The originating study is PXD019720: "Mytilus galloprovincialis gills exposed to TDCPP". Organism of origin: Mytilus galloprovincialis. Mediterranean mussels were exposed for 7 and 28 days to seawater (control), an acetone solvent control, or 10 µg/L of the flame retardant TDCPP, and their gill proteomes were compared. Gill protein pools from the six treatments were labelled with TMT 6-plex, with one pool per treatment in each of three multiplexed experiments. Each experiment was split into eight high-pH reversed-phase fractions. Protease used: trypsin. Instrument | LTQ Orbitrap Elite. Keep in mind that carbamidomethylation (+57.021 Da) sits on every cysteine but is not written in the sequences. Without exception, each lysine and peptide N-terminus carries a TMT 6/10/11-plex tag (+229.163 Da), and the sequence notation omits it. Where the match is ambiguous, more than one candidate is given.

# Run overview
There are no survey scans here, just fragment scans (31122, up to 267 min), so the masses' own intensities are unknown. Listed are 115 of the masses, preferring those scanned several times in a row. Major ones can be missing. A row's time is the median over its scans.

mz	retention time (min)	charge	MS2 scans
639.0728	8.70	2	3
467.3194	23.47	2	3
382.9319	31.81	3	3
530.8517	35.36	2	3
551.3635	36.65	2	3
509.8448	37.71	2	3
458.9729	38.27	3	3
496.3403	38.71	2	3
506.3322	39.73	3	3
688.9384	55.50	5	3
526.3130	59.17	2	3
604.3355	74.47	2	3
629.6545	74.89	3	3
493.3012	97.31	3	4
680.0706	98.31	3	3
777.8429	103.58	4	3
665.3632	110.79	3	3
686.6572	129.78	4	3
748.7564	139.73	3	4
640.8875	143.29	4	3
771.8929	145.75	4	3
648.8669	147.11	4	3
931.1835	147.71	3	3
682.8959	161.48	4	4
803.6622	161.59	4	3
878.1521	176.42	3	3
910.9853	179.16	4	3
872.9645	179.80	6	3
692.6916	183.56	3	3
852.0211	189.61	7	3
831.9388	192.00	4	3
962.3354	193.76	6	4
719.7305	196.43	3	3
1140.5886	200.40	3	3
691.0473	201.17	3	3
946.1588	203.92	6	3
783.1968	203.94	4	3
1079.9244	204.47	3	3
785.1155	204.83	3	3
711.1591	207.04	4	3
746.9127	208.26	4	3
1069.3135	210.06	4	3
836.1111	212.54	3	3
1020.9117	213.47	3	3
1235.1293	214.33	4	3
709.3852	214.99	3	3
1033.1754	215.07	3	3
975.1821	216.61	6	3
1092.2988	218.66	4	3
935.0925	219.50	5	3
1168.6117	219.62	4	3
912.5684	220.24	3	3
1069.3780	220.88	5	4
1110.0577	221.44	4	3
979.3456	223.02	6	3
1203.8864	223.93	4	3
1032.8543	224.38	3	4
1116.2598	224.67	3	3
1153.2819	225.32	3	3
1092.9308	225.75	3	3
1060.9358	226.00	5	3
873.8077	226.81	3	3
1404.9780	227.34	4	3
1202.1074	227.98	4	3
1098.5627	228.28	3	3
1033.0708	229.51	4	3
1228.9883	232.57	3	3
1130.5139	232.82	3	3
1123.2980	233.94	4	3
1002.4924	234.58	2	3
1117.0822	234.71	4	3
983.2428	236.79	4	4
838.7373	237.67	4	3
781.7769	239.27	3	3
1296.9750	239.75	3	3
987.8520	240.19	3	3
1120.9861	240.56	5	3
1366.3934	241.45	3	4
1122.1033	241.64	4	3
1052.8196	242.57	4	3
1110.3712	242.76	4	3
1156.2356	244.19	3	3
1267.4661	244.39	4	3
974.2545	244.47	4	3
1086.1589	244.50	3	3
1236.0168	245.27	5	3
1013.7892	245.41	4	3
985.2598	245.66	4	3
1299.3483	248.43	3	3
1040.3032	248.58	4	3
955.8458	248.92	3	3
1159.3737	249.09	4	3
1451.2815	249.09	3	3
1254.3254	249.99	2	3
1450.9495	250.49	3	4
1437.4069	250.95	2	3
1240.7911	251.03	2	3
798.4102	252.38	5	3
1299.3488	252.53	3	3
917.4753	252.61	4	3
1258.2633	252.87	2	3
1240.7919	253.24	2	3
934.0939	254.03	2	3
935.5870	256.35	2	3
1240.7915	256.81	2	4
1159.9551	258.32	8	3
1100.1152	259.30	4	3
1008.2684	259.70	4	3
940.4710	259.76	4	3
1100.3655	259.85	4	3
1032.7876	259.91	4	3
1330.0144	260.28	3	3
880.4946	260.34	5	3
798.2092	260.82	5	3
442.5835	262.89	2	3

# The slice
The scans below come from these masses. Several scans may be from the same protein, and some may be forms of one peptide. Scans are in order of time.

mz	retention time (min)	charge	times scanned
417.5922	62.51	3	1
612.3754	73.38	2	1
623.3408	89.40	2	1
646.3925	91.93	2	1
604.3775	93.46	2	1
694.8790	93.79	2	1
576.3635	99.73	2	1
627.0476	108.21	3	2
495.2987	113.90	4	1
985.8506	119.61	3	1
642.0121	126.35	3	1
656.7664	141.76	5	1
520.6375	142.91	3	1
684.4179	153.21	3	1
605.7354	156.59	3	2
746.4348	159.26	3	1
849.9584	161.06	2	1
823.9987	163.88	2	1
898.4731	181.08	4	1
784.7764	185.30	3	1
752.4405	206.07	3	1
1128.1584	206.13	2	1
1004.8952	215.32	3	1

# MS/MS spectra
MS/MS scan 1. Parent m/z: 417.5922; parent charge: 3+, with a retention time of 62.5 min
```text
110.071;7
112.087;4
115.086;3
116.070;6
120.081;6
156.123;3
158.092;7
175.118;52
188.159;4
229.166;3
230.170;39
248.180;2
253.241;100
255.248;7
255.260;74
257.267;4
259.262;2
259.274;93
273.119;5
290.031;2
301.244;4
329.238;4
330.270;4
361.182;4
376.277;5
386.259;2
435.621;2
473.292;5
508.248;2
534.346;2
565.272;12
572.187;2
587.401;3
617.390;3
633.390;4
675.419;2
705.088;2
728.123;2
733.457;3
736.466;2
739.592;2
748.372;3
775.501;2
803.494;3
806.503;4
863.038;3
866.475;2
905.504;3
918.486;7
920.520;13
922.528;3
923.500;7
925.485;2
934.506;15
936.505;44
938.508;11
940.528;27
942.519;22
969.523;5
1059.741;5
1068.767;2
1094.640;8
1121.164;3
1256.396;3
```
Peptide matches:
  VKGFADR - probable, 90%
Protein: Uncharacterized protein (MGAL_10B005637, A0A8B6FYG0)
Fragment ions: 175.118 [y1], 230.170 [cleaved tag], 565.272 [y5], 158.092 [y1-NH3], 120.081 [imm. F], 273.119 [y2-NH3], 112.087 [imm. R-NH3], 361.182 [y3], 329.238 [b1], 301.244 [a1], 922.528 [y6], 905.504 [y6-NH3], 508.248 [y4]

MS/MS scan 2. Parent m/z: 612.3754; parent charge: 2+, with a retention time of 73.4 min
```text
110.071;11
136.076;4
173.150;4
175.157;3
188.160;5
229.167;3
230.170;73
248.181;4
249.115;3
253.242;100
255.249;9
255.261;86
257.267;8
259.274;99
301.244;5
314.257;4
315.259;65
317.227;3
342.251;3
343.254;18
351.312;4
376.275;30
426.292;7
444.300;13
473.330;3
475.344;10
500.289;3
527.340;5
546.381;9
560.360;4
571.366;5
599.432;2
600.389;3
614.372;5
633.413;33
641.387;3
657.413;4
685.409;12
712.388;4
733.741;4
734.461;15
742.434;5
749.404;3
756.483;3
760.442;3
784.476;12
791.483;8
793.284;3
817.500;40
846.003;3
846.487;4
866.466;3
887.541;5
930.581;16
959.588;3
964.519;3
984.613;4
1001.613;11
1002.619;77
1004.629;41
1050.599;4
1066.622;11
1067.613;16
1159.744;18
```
Peptide matches:
  IM[Oxidation]TSAVK - secure, 99%
Protein: Uncharacterized protein (MGAL_10B005637, A0A8B6FYG0)
Fragment ions: 230.170 [cleaved tag], 315.259 [a1], 817.500 [y6-CH4SO], 633.413 [y4], 376.275 [y1], 343.254 [b1], 734.461 [y5], 685.409 [b5-CH4SO], 784.476 [b6-CH4SO], 475.344 [y2], 546.381 [y3], 426.292 [b2-CH4SO], 614.372 [b4-CH4SO], 527.340 [b3-CH4SO], 749.404 [b5]

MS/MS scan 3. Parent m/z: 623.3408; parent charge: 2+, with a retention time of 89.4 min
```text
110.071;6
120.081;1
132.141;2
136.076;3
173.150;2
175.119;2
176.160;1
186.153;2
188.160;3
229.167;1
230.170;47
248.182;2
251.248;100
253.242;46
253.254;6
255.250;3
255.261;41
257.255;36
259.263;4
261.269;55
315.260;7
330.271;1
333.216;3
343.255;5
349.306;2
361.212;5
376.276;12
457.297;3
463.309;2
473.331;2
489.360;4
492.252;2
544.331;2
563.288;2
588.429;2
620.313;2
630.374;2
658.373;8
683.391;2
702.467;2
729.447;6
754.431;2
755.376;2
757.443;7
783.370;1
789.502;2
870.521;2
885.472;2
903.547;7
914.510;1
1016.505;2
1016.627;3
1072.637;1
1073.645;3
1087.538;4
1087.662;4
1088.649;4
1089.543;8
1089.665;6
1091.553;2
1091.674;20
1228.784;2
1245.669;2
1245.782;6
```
Peptide matches:
  MMAGYSK - probable, 90%
Protein: Nesprin-1 (MGAL_10B092269, A0A8B6GHV0)
Fragment ions: 230.170 [cleaved tag], 376.276 [y1], 361.212 [b1], 136.076 [imm. Y], 333.216 [a1], 463.309 [y2], 885.472 [y6], 620.313 [b4], 754.431 [y5], 1245.669 [precursor], 755.376 [a5], 492.252 [b2], 683.391 [y4], 563.288 [b3], 783.370 [b5]
Further peaks fit a co-eluting peptide: LNSNVIK, 2+, precursor 623.40. Ions: 457.297 [b2], 489.360 [y2], 544.331 [b3], 588.429 [y3], 658.373 [b4], 702.467 [y4], 757.443 [b5], 789.502 [y5], 870.521 [b6], 903.547 [y6]

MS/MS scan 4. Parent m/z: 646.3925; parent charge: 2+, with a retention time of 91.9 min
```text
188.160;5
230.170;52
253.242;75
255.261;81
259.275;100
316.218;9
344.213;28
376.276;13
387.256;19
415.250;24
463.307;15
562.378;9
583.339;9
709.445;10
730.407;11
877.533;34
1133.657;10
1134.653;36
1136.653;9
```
Peptide matches:
  NAPAFVSK - secure, 99%
Protein: Nesprin-1 (MGAL_10B092269, A0A8B6GHV0)
Fragment ions: 230.170 [cleaved tag], 877.533 [y6], 344.213 [b1], 415.250 [b2], 387.256 [a2], 463.307 [y2], 376.276 [y1], 730.407 [b5], 709.445 [y4], 583.339 [b4], 562.378 [y3], 316.218 [a1]

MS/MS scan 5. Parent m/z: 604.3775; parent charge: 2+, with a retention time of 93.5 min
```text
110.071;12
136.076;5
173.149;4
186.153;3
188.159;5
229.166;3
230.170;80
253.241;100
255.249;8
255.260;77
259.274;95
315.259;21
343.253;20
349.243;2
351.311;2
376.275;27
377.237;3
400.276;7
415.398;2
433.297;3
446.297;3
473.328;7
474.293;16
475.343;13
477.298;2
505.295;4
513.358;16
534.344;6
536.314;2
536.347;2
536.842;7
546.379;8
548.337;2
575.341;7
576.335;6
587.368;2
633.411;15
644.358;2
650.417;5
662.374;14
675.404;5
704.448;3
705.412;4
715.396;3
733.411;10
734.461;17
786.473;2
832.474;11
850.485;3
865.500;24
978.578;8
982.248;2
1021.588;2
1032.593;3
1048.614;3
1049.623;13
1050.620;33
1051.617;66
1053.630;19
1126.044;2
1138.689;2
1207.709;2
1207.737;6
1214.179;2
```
Relative to scan 2, this peptide measures about 16.00 Da lighter. Shared peaks include that scan's b1, y1, y2, y3, y4 and y5. Moved by the same mass: that scan's b5 to 733.411.
Peptide matches:
  IMTSAVK - secure, 99%
Protein: Uncharacterized protein (MGAL_10B005637, A0A8B6FYG0)
Fragment ions: 230.170 [cleaved tag], 376.275 [y1], 865.500 [y6], 315.259 [a1], 343.253 [b1], 734.461 [y5], 474.293 [b2], 633.411 [y4], 662.374 [b4], 475.343 [y2], 832.474 [b6], 733.411 [b5], 546.379 [y3], 575.341 [b3], 705.412 [a5], 715.396 [b5-H2O], 446.297 [a2], 644.358 [b4-H2O]

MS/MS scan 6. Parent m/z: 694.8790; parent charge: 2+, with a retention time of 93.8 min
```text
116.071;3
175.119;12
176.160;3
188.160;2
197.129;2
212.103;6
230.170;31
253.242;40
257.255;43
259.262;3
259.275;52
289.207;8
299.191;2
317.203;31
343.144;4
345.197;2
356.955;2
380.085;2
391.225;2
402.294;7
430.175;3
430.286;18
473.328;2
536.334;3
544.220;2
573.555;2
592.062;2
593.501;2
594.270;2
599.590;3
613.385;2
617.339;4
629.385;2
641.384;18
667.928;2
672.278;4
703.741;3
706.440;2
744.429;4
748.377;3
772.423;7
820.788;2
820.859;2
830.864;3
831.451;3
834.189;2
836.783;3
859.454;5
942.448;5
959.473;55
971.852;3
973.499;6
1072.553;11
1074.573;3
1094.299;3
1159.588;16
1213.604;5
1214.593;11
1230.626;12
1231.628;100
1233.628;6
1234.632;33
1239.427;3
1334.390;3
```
Peptide matches:
  SLPNMSNQIR - secure, 99%
Protein: Uncharacterized protein (MGAL_10B063965, A0A8B6E9W8)
Fragment ions: 959.473 [y8], 230.170 [cleaved tag], 317.203 [b1], 430.286 [b2], 641.384 [b4], 175.119 [y1], 1072.553 [y9], 289.207 [a1], 772.423 [b5], 402.294 [a2], 973.499 [b7], 859.454 [b6], 942.448 [y8-NH3], 343.144 [internal-PNM], 672.278 [internal-PNMSNQ], 617.339 [y5], 744.429 [a5], 430.175 [internal-PNMS], 748.377 [y6], 544.220 [internal-PNMSN], 613.385 [a4]

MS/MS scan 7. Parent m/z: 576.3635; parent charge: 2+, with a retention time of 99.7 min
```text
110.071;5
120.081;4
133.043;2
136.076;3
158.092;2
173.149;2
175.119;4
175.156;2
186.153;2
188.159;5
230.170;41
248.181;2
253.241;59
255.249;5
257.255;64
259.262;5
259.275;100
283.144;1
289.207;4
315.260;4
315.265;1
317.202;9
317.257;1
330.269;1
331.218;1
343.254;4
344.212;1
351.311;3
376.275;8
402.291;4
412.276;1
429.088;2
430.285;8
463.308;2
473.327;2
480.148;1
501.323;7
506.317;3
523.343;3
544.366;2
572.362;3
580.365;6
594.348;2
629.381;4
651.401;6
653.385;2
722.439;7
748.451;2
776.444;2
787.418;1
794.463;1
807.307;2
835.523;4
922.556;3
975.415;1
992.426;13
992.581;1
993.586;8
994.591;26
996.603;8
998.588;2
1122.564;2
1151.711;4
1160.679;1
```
Peptide matches:
  SIAAGFK - secure, 99%
Protein: Dysbindin (MGAL_10B017913, A0A8B6DKF9)
Fragment ions: 230.170 [cleaved tag], 317.202 [b1], 376.275 [y1], 430.285 [b2], 501.323 [b3], 722.439 [y5], 580.365 [y3], 651.401 [y4], 629.381 [b5], 402.291 [a2], 120.081 [imm. F], 835.523 [y6], 1151.711 [precursor], 289.207 [a1], 506.317 [y2-NH3], 572.362 [b4], 523.343 [y2], 776.444 [b6], 748.451 [a6], 473.327 [a3], 544.366 [a4], 412.276 [b2-H2O]

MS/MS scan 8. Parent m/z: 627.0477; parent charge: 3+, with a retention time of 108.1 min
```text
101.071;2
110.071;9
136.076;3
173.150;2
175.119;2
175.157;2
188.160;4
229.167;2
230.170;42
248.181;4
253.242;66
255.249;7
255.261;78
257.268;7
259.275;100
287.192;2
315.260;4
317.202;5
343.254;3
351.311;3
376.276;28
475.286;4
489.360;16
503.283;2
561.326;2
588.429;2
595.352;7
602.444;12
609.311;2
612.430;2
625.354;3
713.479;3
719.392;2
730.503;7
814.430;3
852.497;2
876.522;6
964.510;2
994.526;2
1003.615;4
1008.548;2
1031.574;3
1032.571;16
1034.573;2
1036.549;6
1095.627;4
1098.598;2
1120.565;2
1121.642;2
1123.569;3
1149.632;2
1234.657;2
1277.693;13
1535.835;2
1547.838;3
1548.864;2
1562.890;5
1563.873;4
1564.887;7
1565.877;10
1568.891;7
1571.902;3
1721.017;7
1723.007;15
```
Peptide matches:
  SKSDCLQLLK - secure, 99%
Protein: Nesprin-1 (MGAL_10B092269, A0A8B6GHV0)
Fragment ions: 230.170 [cleaved tag], 376.276 [y1], 489.360 [y2], 1277.693 [b7], 602.444 [y3], 730.503 [y4], 876.522 [b4], 1036.549 [b5], 317.202 [b1], 1003.615 [y6], 713.479 [y4-NH3], 1149.632 [b6], 101.071 [imm. Q], 1121.642 [a6]

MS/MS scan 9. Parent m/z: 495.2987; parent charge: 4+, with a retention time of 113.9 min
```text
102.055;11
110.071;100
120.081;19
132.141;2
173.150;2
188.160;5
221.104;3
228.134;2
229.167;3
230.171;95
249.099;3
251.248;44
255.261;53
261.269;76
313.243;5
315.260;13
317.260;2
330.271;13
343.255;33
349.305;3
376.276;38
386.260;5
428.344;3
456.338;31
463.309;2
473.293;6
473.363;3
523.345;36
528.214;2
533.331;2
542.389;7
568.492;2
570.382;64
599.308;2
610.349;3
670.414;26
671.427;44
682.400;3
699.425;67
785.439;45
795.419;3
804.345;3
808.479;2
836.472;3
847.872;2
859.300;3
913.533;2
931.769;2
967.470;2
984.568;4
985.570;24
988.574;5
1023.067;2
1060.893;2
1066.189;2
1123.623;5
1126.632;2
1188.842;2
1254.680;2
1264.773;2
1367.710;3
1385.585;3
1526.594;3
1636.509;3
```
Peptide matches:
  LLNEHKDFFK - secure, 99%
Protein: Nesprin-1 (MGAL_10B092269, A0A8B6GHV0)
Fragment ions: 110.071 [imm. H], 230.171 [cleaved tag], 699.425 [b4], 570.382 [b3], 785.439 [y4], 671.427 [a4], 376.276 [y1], 523.345 [y2], 343.255 [b1], 456.338 [b2], 670.414 [y3], 120.081 [imm. F], 315.260 [a1], 102.055 [imm. E], 542.389 [a3], 473.293 [internal-KD], 682.400 [b4-NH3], 428.344 [a2], 610.349 [internal-HKD], 228.134 [internal-LN]

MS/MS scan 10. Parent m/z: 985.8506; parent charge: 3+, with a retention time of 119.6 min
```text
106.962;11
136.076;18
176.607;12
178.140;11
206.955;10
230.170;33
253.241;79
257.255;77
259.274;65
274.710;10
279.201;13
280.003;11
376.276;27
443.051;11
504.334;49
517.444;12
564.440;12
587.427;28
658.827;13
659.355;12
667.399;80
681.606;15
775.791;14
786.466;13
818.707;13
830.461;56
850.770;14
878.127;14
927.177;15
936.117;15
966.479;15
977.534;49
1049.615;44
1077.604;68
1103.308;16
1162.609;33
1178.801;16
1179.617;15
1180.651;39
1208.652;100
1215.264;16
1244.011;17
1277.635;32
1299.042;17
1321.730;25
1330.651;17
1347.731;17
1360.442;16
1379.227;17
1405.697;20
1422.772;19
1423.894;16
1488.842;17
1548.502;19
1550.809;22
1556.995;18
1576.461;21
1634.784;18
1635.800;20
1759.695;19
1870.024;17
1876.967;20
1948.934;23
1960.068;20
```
Peptide matches:
  KTACSAMITQGAN[Deamidated]GQFYYQK - secure, 99%
Protein: Uncharacterized protein (MGAL_10B005637, A0A8B6FYG0)
Fragment ions: 1208.652 [b7], 667.399 [y3], 1077.604 [b6], 830.461 [y4], 977.534 [y5], 504.334 [y2], 1049.615 [a6], 1180.651 [a7], 1162.609 [y7], 230.170 [cleaved tag], 1277.635 [y8], 587.427 [b1], 376.276 [y1], 1321.730 [b8], 1635.800 [y12 isotope], 1405.697 [y10], 1422.772 [b9], 136.076 [imm. Y], 1634.784 [y12], 966.479 [y15-H2O 2+]

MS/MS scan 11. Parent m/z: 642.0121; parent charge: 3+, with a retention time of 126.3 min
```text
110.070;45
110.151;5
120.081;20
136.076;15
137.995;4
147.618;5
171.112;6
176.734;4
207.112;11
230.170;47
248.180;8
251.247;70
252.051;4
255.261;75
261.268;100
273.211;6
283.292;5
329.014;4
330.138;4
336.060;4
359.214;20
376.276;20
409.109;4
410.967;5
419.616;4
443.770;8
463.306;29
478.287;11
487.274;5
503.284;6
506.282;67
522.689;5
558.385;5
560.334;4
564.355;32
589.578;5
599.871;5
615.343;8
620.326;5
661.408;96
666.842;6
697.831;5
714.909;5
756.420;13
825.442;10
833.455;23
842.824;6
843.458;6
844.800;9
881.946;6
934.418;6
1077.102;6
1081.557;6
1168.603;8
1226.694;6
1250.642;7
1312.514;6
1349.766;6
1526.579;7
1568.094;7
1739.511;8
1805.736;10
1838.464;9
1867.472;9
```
Peptide matches:
  EFHLSFTGDPTSK - secure, 99%
Protein: Template-activating factor I (MGAL_10B050557, A0A8B6DC85)
Fragment ions: 661.408 [y4], 506.282 [b2], 230.170 [cleaved tag], 110.070 [imm. H], 564.355 [y3], 463.306 [y2], 833.455 [y6], 120.081 [imm. F], 359.214 [b1], 376.276 [y1], 756.420 [b4], 478.287 [a2], 825.442 [b5-H2O], 615.343 [a3], 1168.603 [y9], 843.458 [b5], 1081.557 [y8]

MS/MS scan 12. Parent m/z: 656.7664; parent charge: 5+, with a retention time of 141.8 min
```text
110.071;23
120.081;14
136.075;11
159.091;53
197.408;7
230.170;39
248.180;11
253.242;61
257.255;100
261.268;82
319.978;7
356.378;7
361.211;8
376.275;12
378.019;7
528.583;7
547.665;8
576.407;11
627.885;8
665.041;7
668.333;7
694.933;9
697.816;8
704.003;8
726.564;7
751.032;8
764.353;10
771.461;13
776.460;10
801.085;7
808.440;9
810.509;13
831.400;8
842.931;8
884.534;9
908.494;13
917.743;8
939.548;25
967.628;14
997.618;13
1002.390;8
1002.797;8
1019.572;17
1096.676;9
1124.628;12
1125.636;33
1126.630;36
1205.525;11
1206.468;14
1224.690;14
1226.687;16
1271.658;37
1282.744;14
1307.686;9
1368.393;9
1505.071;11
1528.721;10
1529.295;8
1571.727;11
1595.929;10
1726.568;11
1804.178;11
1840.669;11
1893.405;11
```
Peptide matches:
  MWKDHDIQGDTLVWEAYKK - probable, 90%
Protein: Reticulocalbin-3 (MGAL_10B092212B, A0A8B6GTM1)
Fragment ions: 159.091 [imm. W], 230.170 [cleaved tag], 1271.658 [b6], 939.548 [y12-H2O 2+], 110.071 [imm. H], 1019.572 [b4], 1282.744 [y6], 967.628 [y4], 376.275 [y1], 136.075 [imm. Y], 1595.929 [y9], 1096.676 [y5], 842.931 [b10 2+], 361.211 [b1]

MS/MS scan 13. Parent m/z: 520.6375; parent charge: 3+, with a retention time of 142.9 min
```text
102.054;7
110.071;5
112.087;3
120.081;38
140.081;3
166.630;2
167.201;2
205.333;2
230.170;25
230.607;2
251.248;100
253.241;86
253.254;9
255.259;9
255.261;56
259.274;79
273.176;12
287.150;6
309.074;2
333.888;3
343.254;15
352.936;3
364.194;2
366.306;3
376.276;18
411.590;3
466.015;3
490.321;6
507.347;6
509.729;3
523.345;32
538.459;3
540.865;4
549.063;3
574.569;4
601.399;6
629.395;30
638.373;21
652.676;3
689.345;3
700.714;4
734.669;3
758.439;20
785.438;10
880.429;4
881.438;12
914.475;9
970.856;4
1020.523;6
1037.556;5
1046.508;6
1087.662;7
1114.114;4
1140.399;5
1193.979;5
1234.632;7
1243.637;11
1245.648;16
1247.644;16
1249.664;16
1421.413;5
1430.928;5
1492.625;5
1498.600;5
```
Peptide matches:
  IFREFDFK - secure, 99%
Protein: Uncharacterized protein (MGAL_10B055727, A0A8B6DMB9)
Fragment ions: 120.081 [imm. F], 523.345 [y2], 629.395 [b3-NH3], 230.170 [cleaved tag], 638.373 [y3], 758.439 [b4-NH3], 376.276 [y1], 343.254 [b1], 785.438 [y4], 914.475 [y5], 102.054 [imm. E], 490.321 [b2], 1020.523 [b6-NH3], 1037.556 [b6], 112.087 [imm. R-NH3]

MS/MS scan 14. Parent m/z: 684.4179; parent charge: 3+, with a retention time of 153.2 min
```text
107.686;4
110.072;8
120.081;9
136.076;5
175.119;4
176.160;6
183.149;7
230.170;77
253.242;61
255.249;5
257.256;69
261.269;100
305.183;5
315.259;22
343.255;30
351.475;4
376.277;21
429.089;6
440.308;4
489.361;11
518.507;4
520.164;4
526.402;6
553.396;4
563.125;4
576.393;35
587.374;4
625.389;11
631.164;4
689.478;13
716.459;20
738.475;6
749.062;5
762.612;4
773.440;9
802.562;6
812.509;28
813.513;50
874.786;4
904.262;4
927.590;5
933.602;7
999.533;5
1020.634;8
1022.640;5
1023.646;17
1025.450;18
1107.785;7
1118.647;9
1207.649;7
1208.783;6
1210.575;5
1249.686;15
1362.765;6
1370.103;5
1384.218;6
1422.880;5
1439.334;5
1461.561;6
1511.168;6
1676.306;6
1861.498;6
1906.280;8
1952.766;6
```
Peptide matches:
  LKDDTSMLISLK - secure, 99%
Protein: Tripartite motif-containing protein 36 (MGAL_10B038117, A0A8B6FRK6)
Fragment ions: 230.170 [cleaved tag], 576.393 [y3], 343.255 [b1], 315.259 [a1], 376.277 [y1], 1249.686 [b7], 689.478 [y4], 489.361 [y2], 1118.647 [b6], 773.440 [b10-NH3 2+], 1020.634 [y7], 933.602 [y6], 1362.765 [b8], 802.562 [y5]

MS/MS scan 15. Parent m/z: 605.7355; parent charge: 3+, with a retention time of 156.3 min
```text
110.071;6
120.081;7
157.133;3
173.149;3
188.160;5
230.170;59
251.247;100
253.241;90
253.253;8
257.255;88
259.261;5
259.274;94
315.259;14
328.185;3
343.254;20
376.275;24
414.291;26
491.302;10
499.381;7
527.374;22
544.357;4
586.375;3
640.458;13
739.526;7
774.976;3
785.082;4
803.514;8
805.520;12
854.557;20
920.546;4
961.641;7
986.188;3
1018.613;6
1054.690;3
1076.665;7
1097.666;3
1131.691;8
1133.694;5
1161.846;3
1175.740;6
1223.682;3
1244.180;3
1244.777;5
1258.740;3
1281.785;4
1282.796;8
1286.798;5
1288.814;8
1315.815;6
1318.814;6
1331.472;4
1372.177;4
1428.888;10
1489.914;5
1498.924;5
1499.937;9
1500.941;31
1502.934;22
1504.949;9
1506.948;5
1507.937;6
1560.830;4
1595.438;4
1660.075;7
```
Peptide matches:
  LAILVDKIDK - secure, 99%
Protein: Reticulocalbin-3 (MGAL_10B092212B, A0A8B6GTM1)
Fragment ions: 230.170 [cleaved tag], 414.291 [b2], 376.275 [y1], 527.374 [b3], 343.254 [b1], 854.557 [b6], 315.259 [a1], 640.458 [b4], 491.302 [y2], 1288.814 [y7], 499.381 [a3], 739.526 [b5], 1076.665 [y5], 961.641 [y4], 1175.740 [y6], 586.375 [y3-H2O], 328.185 [internal-LVD]

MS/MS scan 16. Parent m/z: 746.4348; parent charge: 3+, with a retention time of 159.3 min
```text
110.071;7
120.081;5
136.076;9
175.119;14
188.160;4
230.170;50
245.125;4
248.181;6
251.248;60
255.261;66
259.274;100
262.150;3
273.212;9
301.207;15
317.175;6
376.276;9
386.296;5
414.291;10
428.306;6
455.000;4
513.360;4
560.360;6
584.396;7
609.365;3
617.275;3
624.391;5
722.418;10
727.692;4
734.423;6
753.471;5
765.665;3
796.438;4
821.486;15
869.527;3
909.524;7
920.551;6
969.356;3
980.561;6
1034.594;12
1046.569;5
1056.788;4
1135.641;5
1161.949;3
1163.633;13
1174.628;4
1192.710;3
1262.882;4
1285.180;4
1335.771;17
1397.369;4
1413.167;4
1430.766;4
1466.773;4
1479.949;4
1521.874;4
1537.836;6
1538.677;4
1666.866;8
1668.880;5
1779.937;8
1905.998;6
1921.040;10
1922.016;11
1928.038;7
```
Peptide matches:
  AIESSKENVVAYLISR - secure, 99%
Protein: EF-hand domain-containing protein (MGAL_10B019605, A0A8B6G4C5)
Fragment ions: 230.170 [cleaved tag], 301.207 [b1], 821.486 [y7], 175.119 [y1], 1163.633 [y10], 1034.594 [y9], 414.291 [b2], 722.418 [y6], 136.076 [imm. Y], 273.212 [a1], 920.551 [y8], 386.296 [a2], 245.125 [y2-NH3], 262.150 [y2]

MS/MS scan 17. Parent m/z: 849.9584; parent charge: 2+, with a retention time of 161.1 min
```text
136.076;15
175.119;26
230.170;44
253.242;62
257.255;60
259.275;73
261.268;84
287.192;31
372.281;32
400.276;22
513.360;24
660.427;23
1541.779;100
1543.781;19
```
Peptide matches:
  GILFYCITPTER - probable, 90%
Protein: EF-hand domain-containing protein (MGAL_10B019605, A0A8B6G4C5)
Fragment ions: 230.170 [cleaved tag], 372.281 [a2], 287.192 [b1], 175.119 [y1], 513.360 [b3], 660.427 [b4], 400.276 [b2], 136.076 [imm. Y]

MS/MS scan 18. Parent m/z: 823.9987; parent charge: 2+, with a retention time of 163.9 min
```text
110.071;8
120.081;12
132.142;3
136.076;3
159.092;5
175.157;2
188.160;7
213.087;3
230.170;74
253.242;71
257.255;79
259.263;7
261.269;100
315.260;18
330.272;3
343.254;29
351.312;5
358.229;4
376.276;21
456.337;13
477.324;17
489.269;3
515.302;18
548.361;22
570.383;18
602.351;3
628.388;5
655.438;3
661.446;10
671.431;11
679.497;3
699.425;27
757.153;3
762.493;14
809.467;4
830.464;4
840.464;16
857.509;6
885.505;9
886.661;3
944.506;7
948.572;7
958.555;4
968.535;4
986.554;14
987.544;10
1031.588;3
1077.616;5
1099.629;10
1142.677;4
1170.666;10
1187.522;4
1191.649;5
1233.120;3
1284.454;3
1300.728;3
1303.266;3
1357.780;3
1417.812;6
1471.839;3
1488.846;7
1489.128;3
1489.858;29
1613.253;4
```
Peptide matches:
  LLNEWTIATK - secure, 99%
Protein: RNA-binding protein 25 (MGAL_10B064059, A0A8B6GAV0)
Fragment ions: 230.170 [cleaved tag], 343.254 [b1], 699.425 [b4], 548.361 [y3], 376.276 [y1], 570.383 [b3], 315.260 [a1], 477.324 [y2], 986.554 [b6], 762.493 [y5], 456.337 [b2], 671.431 [a4], 1099.629 [b7], 661.446 [y4], 1170.666 [b8], 885.505 [b5], 948.572 [y6], 857.509 [a5], 1077.616 [y7], 159.092 [imm. W], 1191.649 [y8], 958.555 [a6], 1142.677 [a8], 968.535 [b6-H2O]

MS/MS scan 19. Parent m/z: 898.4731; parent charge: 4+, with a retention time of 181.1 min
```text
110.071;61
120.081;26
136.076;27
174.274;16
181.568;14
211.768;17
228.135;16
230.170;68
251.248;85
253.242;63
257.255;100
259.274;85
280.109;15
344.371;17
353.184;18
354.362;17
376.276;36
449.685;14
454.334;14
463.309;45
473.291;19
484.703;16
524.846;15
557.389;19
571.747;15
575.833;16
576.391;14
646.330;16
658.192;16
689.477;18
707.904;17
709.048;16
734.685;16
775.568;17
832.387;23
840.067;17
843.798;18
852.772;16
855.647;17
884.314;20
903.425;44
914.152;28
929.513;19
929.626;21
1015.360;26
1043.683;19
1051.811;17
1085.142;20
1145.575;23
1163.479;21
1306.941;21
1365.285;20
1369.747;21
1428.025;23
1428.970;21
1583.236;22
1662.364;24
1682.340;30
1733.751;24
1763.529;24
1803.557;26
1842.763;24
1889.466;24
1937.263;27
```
Peptide matches: none found

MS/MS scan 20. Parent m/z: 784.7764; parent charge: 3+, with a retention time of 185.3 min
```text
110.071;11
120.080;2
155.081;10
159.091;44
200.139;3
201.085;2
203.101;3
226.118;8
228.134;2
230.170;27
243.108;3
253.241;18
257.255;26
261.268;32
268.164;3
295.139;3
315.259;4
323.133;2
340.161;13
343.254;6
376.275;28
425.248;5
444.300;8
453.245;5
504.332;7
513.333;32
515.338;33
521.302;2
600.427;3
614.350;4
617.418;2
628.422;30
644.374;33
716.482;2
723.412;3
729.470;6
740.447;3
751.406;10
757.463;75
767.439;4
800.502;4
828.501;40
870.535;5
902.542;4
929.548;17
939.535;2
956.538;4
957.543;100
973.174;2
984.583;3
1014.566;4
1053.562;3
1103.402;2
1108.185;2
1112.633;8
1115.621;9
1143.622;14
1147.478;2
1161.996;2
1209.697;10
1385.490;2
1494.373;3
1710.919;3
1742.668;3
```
Peptide matches:
  LTAIEAEWPGANILMHK - secure, 99%
Protein: Uncharacterized protein (MGAL_10B063965, A0A8B6E9W8)
Fragment ions: 957.543 [b7], 757.463 [b5], 159.091 [imm. W], 828.501 [b6], 515.338 [b3], 644.374 [y3], 513.333 [y2], 628.422 [b4], 376.275 [y1], 230.170 [cleaved tag], 929.548 [a7], 1143.622 [b8], 340.161 [internal-PGAN], 110.071 [imm. H], 1209.697 [y9], 155.081 [internal-PG], 1115.621 [a8], 226.118 [internal-PGA], 1112.633 [y8], 444.300 [b2], 729.470 [a5], 343.254 [b1], 870.535 [y5], 453.245 [internal-PGANI], 315.259 [a1], 800.502 [a6], 200.139 [internal-NI-CO], 600.427 [a4], 984.583 [y6], 243.108 [internal-GAN], 939.535 [b7-H2O], 228.134 [internal-NI], 201.085 [internal-EA]

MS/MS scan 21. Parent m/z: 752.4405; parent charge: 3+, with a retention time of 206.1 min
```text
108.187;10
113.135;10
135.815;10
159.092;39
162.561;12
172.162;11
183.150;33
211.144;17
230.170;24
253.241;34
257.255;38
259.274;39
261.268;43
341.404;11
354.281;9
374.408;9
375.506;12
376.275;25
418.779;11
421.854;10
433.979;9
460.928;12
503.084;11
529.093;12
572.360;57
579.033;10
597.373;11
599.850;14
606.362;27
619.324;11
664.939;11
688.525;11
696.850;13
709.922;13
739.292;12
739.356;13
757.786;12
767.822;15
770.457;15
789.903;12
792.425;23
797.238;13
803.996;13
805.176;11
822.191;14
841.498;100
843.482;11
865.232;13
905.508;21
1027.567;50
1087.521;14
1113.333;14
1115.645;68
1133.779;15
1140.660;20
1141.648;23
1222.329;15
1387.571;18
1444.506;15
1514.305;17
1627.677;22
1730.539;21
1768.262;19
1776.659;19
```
Peptide matches:
  TLQPTAWIPLIDATEK - secure, 99%
Protein: Uncharacterized protein (MGAL_10B063965, A0A8B6E9W8)
Fragment ions: 841.498 [b6], 1115.645 [y8], 572.360 [b3], 1027.567 [b7], 159.092 [imm. W], 606.362 [y3], 376.275 [y1], 230.170 [cleaved tag], 792.425 [y5], 905.508 [y6], 1140.660 [b8], 770.457 [b5]

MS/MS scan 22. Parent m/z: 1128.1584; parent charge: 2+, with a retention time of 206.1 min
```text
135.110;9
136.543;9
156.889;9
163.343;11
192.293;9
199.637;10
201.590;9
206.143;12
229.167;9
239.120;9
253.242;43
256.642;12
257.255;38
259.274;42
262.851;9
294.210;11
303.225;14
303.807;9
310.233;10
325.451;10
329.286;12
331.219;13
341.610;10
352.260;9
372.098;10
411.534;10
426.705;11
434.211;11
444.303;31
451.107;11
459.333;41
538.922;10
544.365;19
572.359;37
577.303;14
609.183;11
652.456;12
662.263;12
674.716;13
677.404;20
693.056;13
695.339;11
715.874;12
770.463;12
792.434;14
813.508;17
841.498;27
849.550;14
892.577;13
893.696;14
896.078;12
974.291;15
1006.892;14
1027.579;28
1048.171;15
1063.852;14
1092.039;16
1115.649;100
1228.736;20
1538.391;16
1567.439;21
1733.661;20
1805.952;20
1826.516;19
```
The same neutral mass as scan 21, in a different charge state and at about the same time. Shared peaks include that scan's b3, b5, b6, b7, y5 and y8.
Peptide matches:
  TLQPTAWIPLIDATEK - secure, 99%
Protein: Uncharacterized protein (MGAL_10B063965, A0A8B6E9W8)
Fragment ions: 1115.649 [y8], 572.359 [b3], 444.303 [b2], 1027.579 [b7], 841.498 [b6], 1228.736 [y9], 677.404 [y4], 544.365 [a3], 813.508 [a6], 303.225 [a1], 792.434 [y5], 331.219 [b1], 770.463 [b5]

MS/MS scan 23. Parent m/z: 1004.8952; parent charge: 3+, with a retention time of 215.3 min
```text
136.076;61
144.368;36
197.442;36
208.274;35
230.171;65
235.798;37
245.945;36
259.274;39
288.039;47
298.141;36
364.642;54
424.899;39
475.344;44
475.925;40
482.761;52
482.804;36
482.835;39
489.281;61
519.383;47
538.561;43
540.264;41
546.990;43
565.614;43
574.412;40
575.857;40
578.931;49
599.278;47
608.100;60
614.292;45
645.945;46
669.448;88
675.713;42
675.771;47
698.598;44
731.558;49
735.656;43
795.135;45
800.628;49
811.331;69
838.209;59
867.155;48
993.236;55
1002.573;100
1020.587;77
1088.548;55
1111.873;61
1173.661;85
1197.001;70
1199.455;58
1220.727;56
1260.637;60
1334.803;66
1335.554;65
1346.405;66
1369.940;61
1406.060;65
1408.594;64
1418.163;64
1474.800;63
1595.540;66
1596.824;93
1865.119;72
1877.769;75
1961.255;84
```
Peptide matches:
  VGALVYSTIVPEYFAPSDNSVVVK - uncertain, 60%
Protein: Uncharacterized protein (MGAL_10B005637, A0A8B6FYG0), if the peptide is right
Fragment ions: 1002.573 [b8-H2O], 669.448 [b5], 1173.661 [y9], 1020.587 [b8], 230.171 [cleaved tag], 136.076 [imm. Y], 475.344 [y2], 574.412 [y3]

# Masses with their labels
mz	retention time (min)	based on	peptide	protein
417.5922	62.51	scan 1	VKGFADR	Uncharacterized protein (A0A8B6FYG0)
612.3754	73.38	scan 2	IM[Oxidation]TSAVK	Uncharacterized protein (A0A8B6FYG0)
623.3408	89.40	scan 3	MMAGYSK	Nesprin-1 (A0A8B6GHV0)
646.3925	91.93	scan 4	NAPAFVSK	Nesprin-1 (A0A8B6GHV0)
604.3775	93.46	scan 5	IMTSAVK	Uncharacterized protein (A0A8B6FYG0)
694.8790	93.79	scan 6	SLPNMSNQIR	Uncharacterized protein (A0A8B6E9W8)
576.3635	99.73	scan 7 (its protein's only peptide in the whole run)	SIAAGFK	Dysbindin (A0A8B6DKF9) (rests on one peptide)
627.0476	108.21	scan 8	SKSDCLQLLK	Nesprin-1 (A0A8B6GHV0)
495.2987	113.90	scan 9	LLNEHKDFFK	Nesprin-1 (A0A8B6GHV0)
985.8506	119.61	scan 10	KTACSAMITQGAN[Deamidated]GQFYYQK	Uncharacterized protein (A0A8B6FYG0)
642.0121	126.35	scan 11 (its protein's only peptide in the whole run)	EFHLSFTGDPTSK	Template-activating factor I (A0A8B6DC85) (rests on one peptide)
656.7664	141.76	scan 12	MWKDHDIQGDTLVWEAYKK	Reticulocalbin-3 (A0A8B6GTM1)
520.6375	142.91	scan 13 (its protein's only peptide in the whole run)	IFREFDFK	Uncharacterized protein (A0A8B6DMB9) (rests on one peptide)
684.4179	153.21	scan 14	LKDDTSMLISLK	Tripartite motif-containing protein 36 (A0A8B6FRK6)
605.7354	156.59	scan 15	LAILVDKIDK	Reticulocalbin-3 (A0A8B6GTM1)
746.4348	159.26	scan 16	AIESSKENVVAYLISR	EF-hand domain-containing protein (A0A8B6G4C5)
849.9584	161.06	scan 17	GILFYCITPTER	EF-hand domain-containing protein (A0A8B6G4C5)
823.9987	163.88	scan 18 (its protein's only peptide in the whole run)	LLNEWTIATK	RNA-binding protein 25 (A0A8B6GAV0) (rests on one peptide)
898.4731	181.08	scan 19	unassigned	-
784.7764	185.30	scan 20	LTAIEAEWPGANILMHK	Uncharacterized protein (A0A8B6E9W8)
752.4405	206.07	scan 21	TLQPTAWIPLIDATEK	Uncharacterized protein (A0A8B6E9W8)
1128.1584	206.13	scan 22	TLQPTAWIPLIDATEK	Uncharacterized protein (A0A8B6E9W8)
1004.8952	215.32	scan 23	VGALVYSTIVPEYFAPSDNSVVVK (uncertain)	Uncharacterized protein (A0A8B6FYG0), if the peptide is right

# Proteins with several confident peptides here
- Scans 1, 2, 5 and 10: 3 peptides of Uncharacterized protein (MGAL_10B005637, A0A8B6FYG0). These scans cover residues 688-694, 810-816 and 845-864 of its 1011 residues. Scan 23 may belong here too.
- Scans 3, 4, 8 and 9: 4 peptides of Nesprin-1 (MGAL_10B092269, A0A8B6GHV0). These scans cover residues 455-464, 1318-1325, 1361-1370 and 1865-1871 of its 2602 residues.
- Scans 6, 20, 21 and 22: 3 peptides of Uncharacterized protein (MGAL_10B063965, A0A8B6E9W8). These scans cover residues 96-112, 177-192 and 261-270 of its 373 residues.
- Scans 12 and 15: 2 peptides of Reticulocalbin-3 (MGAL_10B092212B, A0A8B6GTM1). These scans cover residues 79-88 and 118-136 of its 320 residues.
- Scans 16 and 17: 2 peptides of EF-hand domain-containing protein (MGAL_10B019605, A0A8B6G4C5). These scans cover residues 116-127 and 594-609 of its 803 residues.